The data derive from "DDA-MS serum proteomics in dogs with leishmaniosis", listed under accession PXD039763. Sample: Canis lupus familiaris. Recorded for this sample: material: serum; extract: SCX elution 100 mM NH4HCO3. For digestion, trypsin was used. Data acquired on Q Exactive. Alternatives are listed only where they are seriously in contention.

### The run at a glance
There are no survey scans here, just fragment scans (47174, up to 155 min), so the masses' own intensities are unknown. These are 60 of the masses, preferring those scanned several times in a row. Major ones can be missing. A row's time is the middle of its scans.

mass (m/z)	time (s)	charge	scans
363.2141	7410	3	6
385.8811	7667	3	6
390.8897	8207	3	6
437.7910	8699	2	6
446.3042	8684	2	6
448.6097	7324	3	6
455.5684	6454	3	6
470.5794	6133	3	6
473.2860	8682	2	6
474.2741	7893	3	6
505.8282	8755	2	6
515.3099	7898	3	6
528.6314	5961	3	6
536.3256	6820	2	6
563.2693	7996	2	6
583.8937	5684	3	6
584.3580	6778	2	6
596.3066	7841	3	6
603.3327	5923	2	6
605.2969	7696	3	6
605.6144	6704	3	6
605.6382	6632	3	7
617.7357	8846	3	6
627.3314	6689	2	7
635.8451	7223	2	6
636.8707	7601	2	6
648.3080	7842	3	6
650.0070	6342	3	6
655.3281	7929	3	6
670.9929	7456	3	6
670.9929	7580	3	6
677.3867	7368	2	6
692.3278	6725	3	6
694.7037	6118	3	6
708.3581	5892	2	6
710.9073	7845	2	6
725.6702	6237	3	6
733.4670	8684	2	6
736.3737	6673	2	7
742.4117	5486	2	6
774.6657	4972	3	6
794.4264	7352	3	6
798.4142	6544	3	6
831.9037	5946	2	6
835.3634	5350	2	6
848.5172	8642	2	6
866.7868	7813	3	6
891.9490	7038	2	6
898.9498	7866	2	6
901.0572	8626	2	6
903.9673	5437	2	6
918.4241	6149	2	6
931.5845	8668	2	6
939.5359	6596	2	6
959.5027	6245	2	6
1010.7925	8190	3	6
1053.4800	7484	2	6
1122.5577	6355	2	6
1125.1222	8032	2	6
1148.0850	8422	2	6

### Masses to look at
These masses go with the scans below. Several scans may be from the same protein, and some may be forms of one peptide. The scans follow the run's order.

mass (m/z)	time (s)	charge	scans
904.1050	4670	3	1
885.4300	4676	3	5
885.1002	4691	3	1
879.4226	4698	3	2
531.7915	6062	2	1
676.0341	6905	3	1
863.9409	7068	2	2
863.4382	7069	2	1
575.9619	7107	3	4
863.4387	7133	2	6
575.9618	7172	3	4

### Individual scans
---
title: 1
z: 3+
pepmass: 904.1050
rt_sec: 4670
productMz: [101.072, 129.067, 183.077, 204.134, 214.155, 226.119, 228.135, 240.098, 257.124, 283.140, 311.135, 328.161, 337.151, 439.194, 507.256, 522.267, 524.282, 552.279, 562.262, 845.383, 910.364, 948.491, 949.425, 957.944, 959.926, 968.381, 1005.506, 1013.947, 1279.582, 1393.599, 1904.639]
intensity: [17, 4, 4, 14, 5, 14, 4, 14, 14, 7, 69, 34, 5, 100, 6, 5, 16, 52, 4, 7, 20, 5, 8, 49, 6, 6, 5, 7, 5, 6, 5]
Shortlist:
#1 QAQQIVQPQGPAAGGPSK[Carbamidomethyl]PGC[Carbamidomethyl]YDNGK (35%)
#2 anything else (65%)
Protein: Fibronectin (FN1, A0A8C0T611), if the peptide is right
Peak identities: y2 at 204.13 | y8 at 910.36 | y11 at 1279.58 | y13 at 1393.60 | y17^2+ at 845.38 | y19^2+ at 957.94 | b3 at 328.16 | y19-NH3^2+ at 949.43 | b2-NH3 at 183.08 | b3-NH3 at 311.14 | b4-NH3 at 439.19 | b5-NH3 at 552.28 | a1 at 101.07 | int AG at 129.07 | int QP at 226.12 | int VQ at 228.14 | int QQ at 257.12 | int PQG at 283.14 | int PQGPAA at 522.27 | int PSK[Carbamidomethyl]PG at 524.28

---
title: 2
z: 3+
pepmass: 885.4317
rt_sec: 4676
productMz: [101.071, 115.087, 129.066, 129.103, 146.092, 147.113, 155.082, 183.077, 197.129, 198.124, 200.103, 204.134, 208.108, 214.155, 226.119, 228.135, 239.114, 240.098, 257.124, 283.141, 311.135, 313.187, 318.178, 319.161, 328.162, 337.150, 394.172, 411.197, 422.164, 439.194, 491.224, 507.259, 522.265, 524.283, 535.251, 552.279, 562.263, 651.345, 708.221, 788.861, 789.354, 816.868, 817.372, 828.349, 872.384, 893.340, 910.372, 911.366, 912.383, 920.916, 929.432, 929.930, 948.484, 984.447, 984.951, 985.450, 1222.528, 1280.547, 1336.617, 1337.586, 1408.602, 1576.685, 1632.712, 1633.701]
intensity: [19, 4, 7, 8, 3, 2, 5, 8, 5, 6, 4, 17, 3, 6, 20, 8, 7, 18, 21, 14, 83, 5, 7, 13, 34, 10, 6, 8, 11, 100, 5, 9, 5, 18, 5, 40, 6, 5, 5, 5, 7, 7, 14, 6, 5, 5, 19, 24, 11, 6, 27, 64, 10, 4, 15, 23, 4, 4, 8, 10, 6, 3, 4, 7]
Shortlist:
#1 QAQQIVQPQGPAAGGPSKPGC[Carbamidomethyl]YDN[Deamidated]GK (85%)
#2 anything else (15%)
Protein: Fibronectin (FN1, A0A8C0T611)
Peak identities: y1 at 147.11 | y2 at 204.13 | y3 at 319.16 | y8 at 911.37 | y12 at 1280.55 | y13 at 1337.59 | y14 at 1408.60 | y16 at 1576.69 | y16^2+ at 788.86 | y17 at 1633.70 | y17^2+ at 817.37 | y19^2+ at 929.93 | b2 at 200.10 | b3 at 328.16 | y1-H2O at 129.10 | y8-H2O at 893.34 | y18-H2O^2+ at 872.38 | y19-H2O^2+ at 920.92 | y20-H2O^2+ at 984.95 | y20-NH3^2+ at 985.45 | b2-NH3 at 183.08 | b3-NH3 at 311.14 | b4-NH3 at 439.19 | b5-NH3 at 552.28 | b6-NH3 at 651.35 | a1 at 101.07 | int AG at 129.07 | int GP at 155.08 | int QP-CO at 198.12 | int QP at 226.12 | int VQ at 228.14 | int QQ at 257.12 | int PQG at 283.14 | int PSK at 313.19 | int QPQG at 411.20 | int PQGPAA at 522.27

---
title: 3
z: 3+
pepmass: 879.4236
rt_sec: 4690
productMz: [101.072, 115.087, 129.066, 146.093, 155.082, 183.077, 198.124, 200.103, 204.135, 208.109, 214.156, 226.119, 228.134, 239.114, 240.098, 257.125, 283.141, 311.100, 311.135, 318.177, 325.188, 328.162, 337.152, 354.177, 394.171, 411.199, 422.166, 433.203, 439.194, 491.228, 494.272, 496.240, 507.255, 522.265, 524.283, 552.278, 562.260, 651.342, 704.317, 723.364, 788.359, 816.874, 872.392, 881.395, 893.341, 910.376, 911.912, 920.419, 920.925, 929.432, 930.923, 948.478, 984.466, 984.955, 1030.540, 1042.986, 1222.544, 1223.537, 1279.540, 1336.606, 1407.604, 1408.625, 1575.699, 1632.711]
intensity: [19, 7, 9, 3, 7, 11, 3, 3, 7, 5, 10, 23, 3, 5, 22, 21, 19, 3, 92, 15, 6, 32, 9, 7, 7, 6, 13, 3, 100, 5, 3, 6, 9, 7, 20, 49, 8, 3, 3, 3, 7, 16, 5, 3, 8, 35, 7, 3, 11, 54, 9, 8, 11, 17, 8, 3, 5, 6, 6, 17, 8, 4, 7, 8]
Shortlist:
#1 [Gln->pyro-Glu]-QAQQIVQPQGPAAGGPSKPGC[Carbamidomethyl]YDNGK (99%)
Protein: Fibronectin (FN1, A0A8C0T611)
Peak identities: y2 at 204.14 | y3 at 318.18 | y4 at 433.20 | y8 at 910.38 | y11 at 1222.54 | y13 at 1336.61 | y14 at 1407.60 | y14^2+ at 704.32 | y16 at 1575.70 | y16^2+ at 788.36 | y17 at 1632.71 | y17^2+ at 816.87 | y19^2+ at 929.43 | y21^2+ at 1042.99 | b2 at 183.08 | b3 at 311.14 | b4 at 439.19 | b5 at 552.28 | b6 at 651.34 | y8-NH3 at 893.34 | y18-NH3^2+ at 872.39 | y19-H2O^2+ at 920.42 | y19-NH3^2+ at 920.93 | y20-H2O^2+ at 984.47 | y20-NH3^2+ at 984.96 | b4-NH3 at 422.17 | a2 at 155.08 | a3 at 283.14 | a4 at 411.20 | a5 at 524.28 | int AG at 129.07 | int QP-CO at 198.12 | int AQ at 200.10 | int QP at 226.12 | int VQ at 228.13 | int QQ at 257.13 | int VQP at 325.19 | int AQQ at 328.16 | int QPQ at 354.18 | int PQGPAA at 522.27 | Imm-Q at 101.07 | y11 M+1 at 1223.54

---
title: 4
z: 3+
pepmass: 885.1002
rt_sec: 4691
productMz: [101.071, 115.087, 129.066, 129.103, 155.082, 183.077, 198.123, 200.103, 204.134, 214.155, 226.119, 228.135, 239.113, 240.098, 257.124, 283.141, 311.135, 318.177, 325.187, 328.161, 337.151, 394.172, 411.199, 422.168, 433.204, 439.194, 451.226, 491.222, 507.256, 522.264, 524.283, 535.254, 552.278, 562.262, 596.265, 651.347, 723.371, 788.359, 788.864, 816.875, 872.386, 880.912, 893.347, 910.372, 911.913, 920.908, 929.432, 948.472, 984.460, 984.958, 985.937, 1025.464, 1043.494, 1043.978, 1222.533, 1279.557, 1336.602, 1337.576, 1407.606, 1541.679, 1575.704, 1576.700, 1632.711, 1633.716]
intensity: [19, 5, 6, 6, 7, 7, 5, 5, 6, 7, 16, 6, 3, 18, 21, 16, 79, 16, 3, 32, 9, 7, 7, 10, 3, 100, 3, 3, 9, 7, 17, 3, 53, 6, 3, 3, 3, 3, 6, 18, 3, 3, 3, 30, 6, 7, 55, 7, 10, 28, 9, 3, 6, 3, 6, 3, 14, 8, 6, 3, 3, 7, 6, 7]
Relative to scan 2, this peptide measures about 0.99 Da lighter. Shared peaks include that scan's b2, b3 and y2. Moved by the same mass: that scan's y8 to 910.37, y12 to 1279.56, y13 to 1336.60, y14 to 1407.61, y16 to 1575.70.
Shortlist:
#1 QAQQIVQPQGPAAGGPSKPGC[Carbamidomethyl]YDNGK (99%)
Protein: Fibronectin (FN1, A0A8C0T611)
Peak identities: y2 at 204.13 | y3 at 318.18 | y4 at 433.20 | y5 at 596.27 | y8 at 910.37 | y11 at 1222.53 | y12 at 1279.56 | y13 at 1336.60 | y14 at 1407.61 | y16 at 1575.70 | y16^2+ at 788.36 | y17 at 1632.71 | y17^2+ at 816.88 | y18^2+ at 880.91 | y19^2+ at 929.43 | b2 at 200.10 | b3 at 328.16 | y1-H2O at 129.10 | y8-NH3 at 893.35 | y18-NH3^2+ at 872.39 | y19-NH3^2+ at 920.91 | y20-H2O^2+ at 984.46 | y20-NH3^2+ at 984.96 | b2-NH3 at 183.08 | b3-NH3 at 311.14 | b4-NH3 at 439.19 | b5-NH3 at 552.28 | b6-NH3 at 651.35 | a1 at 101.07 | int AG at 129.07 | int GP at 155.08 | int QP-CO at 198.12 | int QP at 226.12 | int VQ at 228.14 | int QQ at 257.12 | int PQG at 283.14 | int VQP at 325.19 | int QPQG at 411.20 | int PQGPA at 451.23 | int PQGPAA at 522.26 | y17 M+1 at 1633.72

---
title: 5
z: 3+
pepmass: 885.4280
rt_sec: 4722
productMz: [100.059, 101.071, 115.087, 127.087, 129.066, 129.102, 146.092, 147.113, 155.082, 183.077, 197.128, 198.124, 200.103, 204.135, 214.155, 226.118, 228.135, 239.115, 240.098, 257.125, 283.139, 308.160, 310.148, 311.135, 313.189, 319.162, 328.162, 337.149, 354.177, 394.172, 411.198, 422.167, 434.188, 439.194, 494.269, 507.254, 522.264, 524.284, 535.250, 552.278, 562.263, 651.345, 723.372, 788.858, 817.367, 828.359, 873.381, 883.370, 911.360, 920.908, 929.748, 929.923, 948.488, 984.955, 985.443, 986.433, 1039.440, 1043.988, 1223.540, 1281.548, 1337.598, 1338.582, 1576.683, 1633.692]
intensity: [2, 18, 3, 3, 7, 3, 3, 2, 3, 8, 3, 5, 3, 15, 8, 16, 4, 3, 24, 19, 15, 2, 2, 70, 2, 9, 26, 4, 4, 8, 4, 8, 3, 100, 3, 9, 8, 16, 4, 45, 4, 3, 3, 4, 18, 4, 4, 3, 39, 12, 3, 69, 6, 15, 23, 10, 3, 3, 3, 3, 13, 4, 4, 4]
The same precursor as scan 2. Shared peaks include that scan's b3, y1, y2, y3, y8, y16^2+, y17^2+ and y19^2+.
Shortlist:
#1 QAQQIVQPQGPAAGGPSKPGC[Carbamidomethyl]YDN[Deamidated]GK (99%)
Protein: Fibronectin (FN1, A0A8C0T611)
Peak identities: y1 at 147.11 | y2 at 204.14 | y3 at 319.16 | y4 at 434.19 | y8 at 911.36 | y11 at 1223.54 | y16^2+ at 788.86 | y17^2+ at 817.37 | y19^2+ at 929.92 | b2 at 200.10 | b3 at 328.16 | y1-H2O at 129.10 | y20-H2O^2+ at 984.96 | y20-NH3^2+ at 985.44 | b2-NH3 at 183.08 | b3-H2O at 310.15 | b3-NH3 at 311.14 | b4-NH3 at 439.19 | b5-NH3 at 552.28 | b6-NH3 at 651.35 | a1 at 101.07 | int GP-CO at 127.09 | int AG at 129.07 | int GP at 155.08 | int QP-CO at 198.12 | int QP at 226.12 | int VQ at 228.14 | int QQ at 257.13 | int PQG at 283.14 | int PSK at 313.19 | int QPQ at 354.18 | int QPQG at 411.20 | int PQGPAA at 522.26

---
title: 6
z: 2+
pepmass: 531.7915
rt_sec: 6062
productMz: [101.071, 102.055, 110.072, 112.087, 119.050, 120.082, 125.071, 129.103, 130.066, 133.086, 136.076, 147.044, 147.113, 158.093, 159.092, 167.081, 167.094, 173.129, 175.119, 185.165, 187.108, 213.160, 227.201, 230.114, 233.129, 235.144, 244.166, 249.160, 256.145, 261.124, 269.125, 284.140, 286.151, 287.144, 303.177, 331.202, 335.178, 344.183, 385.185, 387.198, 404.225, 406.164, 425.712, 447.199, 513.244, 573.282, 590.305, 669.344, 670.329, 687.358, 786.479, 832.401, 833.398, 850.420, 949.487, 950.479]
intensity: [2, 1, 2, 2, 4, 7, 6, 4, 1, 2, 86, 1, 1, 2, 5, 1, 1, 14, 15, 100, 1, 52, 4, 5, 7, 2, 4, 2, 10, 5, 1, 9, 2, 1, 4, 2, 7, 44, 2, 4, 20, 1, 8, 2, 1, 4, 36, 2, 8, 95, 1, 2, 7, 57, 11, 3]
Shortlist:
#1 LVYHDLFR (55%)
#2 anything else (45%)
Protein: Elongator complex protein 5 (ELP5, A0A8C0NF80), if the peptide is right
Peak identities: y1 at 175.12 | y5 at 687.36 | y5^2+ at 344.18 | y6 at 850.42 | y6^2+ at 425.71 | y7 at 949.49 | b2 at 213.16 | y1-NH3 at 158.09 | y5-H2O at 669.34 | y5-NH3 at 670.33 | y5-H2O^2+ at 335.18 | y6-NH3 at 833.40 | a2 at 185.17 | int HDLF at 513.24 | Imm-H at 110.07 | Imm-R-NH3 at 112.09 | Imm-F at 120.08 | Imm-Y at 136.08

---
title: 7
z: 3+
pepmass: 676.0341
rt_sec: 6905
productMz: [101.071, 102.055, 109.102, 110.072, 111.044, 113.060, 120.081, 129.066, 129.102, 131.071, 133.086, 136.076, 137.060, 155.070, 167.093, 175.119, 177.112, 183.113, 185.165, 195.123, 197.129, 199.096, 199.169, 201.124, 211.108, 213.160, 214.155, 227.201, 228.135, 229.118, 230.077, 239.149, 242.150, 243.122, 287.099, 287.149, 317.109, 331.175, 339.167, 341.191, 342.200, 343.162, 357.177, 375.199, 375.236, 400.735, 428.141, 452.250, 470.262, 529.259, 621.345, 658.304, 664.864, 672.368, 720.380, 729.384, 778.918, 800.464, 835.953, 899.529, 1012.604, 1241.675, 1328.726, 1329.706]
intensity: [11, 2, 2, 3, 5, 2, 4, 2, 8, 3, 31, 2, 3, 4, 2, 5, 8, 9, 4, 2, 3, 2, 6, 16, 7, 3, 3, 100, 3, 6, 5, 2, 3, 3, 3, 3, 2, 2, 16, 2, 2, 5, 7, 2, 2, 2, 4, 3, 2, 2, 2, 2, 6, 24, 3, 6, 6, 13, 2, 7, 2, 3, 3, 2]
Shortlist:
#1 EVQLVETEGDLVKPGGSLR (90%)
Protein: Ig-like domain-containing protein (A0A8P0SSP8)
Peak identities: y1 at 175.12 | y3 at 375.24 | y13 at 1328.73 | y13^2+ at 664.86 | y14^2+ at 729.38 | y15^2+ at 778.92 | b2 at 229.12 | b3 at 357.18 | b4 at 470.26 | y14-H2O^2+ at 720.38 | b2-H2O at 211.11 | b3-H2O at 339.17 | b4-H2O at 452.25 | a1 at 102.06 | a2 at 201.12 | int LVE at 342.20 | Imm-Q at 101.07

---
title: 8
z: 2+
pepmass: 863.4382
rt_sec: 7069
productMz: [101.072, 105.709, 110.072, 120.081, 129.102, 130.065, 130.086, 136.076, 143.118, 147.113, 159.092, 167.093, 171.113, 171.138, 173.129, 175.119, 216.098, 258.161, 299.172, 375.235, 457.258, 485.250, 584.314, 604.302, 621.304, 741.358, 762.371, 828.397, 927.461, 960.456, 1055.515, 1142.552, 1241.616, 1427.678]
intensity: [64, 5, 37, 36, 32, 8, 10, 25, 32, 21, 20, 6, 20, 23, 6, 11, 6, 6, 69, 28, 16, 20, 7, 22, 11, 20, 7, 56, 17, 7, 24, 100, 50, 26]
Shortlist:
#1 GLQWVTYISNGGSSTR (50%)
#2 anything else (50%)
Protein: Ig-like domain-containing protein (A0A8P0SSP8), if the peptide is right
Peak identities: y1 at 175.12 | y11 at 1142.55 | y12 at 1241.62 | y12^2+ at 621.30 | y13 at 1427.68 | b2 at 171.11 | b3 at 299.17 | b4 at 485.25 | b5 at 584.31 | y2-H2O at 258.16 | a2 at 143.12 | a4 at 457.26 | Imm-Q at 101.07 | Imm-Y at 136.08 | Imm-W at 159.09

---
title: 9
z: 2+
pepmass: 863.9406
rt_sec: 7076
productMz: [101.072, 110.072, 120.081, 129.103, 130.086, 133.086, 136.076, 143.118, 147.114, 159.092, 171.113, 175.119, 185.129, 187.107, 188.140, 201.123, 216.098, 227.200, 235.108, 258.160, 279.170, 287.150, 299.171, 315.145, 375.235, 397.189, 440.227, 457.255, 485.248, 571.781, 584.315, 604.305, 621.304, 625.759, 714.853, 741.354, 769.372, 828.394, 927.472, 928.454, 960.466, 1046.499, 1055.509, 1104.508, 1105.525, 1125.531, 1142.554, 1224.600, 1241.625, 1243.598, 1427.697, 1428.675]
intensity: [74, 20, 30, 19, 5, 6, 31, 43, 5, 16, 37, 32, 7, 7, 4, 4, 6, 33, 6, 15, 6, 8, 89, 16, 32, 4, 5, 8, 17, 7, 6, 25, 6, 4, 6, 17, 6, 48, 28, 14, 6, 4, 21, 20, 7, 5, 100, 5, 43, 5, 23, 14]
Shortlist:
#1 GLQWVTYISNGGSSTR with an M+1 precursor (30%)
#2 anything else (70%)
Protein: Ig-like domain-containing protein (A0A8P0SSP8), if the peptide is right
Peak identities: y1 at 175.12 | y11 at 1142.55 | y11^2+ at 571.78 | y12 at 1241.63 | y12^2+ at 621.30 | y13 at 1427.70 | b2 at 171.11 | b3 at 299.17 | b4 at 485.25 | b5 at 584.32 | y2-H2O at 258.16 | y11-NH3 at 1125.53 | y12-NH3 at 1224.60 | y14-H2O^2+ at 769.37 | a2 at 143.12 | a4 at 457.26 | int VT at 201.12 | int QW-CO at 287.15 | int QW at 315.15 | Imm-Q at 101.07 | Imm-Y at 136.08 | Imm-W at 159.09

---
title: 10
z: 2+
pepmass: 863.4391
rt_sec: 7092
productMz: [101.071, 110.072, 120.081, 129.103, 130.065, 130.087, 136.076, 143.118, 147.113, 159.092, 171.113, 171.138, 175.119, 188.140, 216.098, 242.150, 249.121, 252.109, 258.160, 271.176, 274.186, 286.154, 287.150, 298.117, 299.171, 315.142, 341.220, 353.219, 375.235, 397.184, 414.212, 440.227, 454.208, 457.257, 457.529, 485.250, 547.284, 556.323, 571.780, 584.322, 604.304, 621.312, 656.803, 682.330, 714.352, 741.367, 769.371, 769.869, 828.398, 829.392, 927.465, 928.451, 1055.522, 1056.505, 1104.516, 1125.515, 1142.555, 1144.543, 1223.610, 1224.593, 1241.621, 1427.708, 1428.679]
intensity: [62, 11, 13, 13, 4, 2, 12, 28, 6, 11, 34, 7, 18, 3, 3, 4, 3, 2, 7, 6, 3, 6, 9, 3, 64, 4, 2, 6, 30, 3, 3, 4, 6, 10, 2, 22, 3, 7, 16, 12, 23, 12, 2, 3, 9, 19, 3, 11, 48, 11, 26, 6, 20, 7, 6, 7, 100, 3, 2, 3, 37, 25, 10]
Shortlist:
#1 GLQWVTYISNGGSSTR (35%)
#2 anything else (65%)
Protein: Ig-like domain-containing protein (A0A8P0SSP8), if the peptide is right
Peak identities: y1 at 175.12 | y11 at 1142.56 | y11^2+ at 571.78 | y12 at 1241.62 | y12^2+ at 621.31 | y13 at 1427.71 | y13^2+ at 714.35 | b2 at 171.11 | b3 at 299.17 | b4 at 485.25 | b5 at 584.32 | y2-H2O at 258.16 | y11-NH3 at 1125.52 | y12-H2O at 1223.61 | y12-NH3 at 1224.59 | y14-H2O^2+ at 769.37 | y14-NH3^2+ at 769.87 | a2 at 143.12 | a3 at 271.18 | a4 at 457.26 | a5 at 556.32 | int LQ at 242.15 | int WV at 286.15 | int QWV at 414.21 | Imm-Q at 101.07 | Imm-Y at 136.08 | Imm-W at 159.09

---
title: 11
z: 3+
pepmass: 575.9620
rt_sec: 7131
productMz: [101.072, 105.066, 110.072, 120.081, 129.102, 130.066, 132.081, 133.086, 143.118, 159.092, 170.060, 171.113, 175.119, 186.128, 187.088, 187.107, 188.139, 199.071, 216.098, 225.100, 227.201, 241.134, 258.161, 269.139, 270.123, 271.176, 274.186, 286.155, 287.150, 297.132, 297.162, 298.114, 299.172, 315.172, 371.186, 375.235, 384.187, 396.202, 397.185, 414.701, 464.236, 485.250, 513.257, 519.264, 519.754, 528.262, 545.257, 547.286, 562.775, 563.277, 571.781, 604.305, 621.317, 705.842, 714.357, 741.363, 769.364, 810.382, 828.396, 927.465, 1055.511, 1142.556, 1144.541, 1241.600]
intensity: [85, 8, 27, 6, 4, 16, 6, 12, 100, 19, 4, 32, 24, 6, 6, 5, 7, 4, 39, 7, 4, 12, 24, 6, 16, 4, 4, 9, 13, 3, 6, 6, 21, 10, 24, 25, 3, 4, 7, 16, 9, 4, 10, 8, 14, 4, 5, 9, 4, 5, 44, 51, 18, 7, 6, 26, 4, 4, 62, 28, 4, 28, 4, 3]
Shortlist: none found

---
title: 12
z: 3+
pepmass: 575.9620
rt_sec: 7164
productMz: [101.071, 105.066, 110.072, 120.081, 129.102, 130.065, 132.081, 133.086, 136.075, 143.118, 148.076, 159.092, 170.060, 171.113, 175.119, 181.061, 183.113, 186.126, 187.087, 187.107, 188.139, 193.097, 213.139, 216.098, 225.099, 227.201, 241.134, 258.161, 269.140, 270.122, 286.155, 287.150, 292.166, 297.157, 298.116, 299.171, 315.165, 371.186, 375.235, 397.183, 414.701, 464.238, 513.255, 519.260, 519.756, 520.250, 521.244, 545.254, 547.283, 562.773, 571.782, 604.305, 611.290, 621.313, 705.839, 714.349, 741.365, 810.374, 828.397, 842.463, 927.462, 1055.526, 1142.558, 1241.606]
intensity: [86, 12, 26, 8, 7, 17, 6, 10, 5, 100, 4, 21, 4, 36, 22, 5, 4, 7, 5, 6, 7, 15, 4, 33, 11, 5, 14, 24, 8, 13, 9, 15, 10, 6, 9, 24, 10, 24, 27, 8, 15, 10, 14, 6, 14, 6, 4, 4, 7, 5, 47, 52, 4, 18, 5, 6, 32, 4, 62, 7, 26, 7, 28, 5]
Shortlist: no peptide assigned

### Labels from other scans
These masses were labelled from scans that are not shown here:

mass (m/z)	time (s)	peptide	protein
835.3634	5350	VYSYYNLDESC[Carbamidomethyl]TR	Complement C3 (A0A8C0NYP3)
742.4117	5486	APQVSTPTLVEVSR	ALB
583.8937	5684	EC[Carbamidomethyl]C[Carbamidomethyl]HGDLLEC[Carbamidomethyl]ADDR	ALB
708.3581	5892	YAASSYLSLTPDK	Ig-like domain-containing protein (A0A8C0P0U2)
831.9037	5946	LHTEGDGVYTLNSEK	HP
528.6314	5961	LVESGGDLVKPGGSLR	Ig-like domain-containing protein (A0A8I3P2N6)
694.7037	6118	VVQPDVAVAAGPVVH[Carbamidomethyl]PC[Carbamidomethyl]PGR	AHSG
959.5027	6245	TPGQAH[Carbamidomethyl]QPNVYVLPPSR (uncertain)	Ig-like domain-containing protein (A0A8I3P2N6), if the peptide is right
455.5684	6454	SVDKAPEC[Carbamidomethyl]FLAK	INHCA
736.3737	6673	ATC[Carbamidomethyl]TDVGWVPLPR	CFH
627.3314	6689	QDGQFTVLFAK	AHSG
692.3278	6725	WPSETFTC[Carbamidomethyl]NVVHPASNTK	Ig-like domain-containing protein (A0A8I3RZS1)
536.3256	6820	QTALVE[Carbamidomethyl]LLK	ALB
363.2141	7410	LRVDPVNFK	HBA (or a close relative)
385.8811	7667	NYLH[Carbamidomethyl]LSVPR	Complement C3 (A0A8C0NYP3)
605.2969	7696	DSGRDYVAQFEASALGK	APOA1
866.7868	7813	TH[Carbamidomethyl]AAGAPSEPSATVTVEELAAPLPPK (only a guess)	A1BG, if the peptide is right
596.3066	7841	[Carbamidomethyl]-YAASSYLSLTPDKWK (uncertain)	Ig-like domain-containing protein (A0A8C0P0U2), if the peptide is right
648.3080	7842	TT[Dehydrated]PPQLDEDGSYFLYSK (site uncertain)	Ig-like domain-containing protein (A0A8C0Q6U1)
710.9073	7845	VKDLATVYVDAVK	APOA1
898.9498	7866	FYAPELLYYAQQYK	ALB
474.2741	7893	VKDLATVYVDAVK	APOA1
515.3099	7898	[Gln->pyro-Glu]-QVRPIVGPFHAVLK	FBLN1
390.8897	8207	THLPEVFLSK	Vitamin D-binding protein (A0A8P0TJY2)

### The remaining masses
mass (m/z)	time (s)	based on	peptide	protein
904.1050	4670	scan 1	QAQQIVQPQGPAAGGPSK[Carbamidomethyl]PGC[Carbamidomethyl]YDNGK (only a guess)	FN1, if the peptide is right
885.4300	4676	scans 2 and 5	QAQQIVQPQGPAAGGPSKPGC[Carbamidomethyl]YDN[Deamidated]GK	FN1
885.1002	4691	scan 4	QAQQIVQPQGPAAGGPSKPGC[Carbamidomethyl]YDNGK	FN1
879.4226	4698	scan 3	[Gln->pyro-Glu]-QAQQIVQPQGPAAGGPSKPGC[Carbamidomethyl]YDNGK	FN1
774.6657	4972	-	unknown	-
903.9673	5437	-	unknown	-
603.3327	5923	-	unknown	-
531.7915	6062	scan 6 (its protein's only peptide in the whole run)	LVYHDLFR (uncertain)	ELP5, if the peptide is right (rests on one peptide)
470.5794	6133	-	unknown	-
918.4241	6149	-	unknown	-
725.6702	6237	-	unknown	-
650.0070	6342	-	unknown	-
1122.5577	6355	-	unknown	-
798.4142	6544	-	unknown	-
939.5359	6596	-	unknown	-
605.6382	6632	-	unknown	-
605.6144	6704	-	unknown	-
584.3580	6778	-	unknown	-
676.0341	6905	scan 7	EVQLVETEGDLVKPGGSLR	Ig-like domain-containing protein (A0A8P0SSP8)
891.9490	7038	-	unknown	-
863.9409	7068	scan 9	GLQWVTYISNGGSSTR with an M+1 precursor (only a guess)	Ig-like domain-containing protein (A0A8P0SSP8), if the peptide is right
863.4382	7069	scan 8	GLQWVTYISNGGSSTR (uncertain)	Ig-like domain-containing protein (A0A8P0SSP8), if the peptide is right
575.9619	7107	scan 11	unknown	-
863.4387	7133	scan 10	GLQWVTYISNGGSSTR (only a guess)	Ig-like domain-containing protein (A0A8P0SSP8), if the peptide is right
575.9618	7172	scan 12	unknown	-
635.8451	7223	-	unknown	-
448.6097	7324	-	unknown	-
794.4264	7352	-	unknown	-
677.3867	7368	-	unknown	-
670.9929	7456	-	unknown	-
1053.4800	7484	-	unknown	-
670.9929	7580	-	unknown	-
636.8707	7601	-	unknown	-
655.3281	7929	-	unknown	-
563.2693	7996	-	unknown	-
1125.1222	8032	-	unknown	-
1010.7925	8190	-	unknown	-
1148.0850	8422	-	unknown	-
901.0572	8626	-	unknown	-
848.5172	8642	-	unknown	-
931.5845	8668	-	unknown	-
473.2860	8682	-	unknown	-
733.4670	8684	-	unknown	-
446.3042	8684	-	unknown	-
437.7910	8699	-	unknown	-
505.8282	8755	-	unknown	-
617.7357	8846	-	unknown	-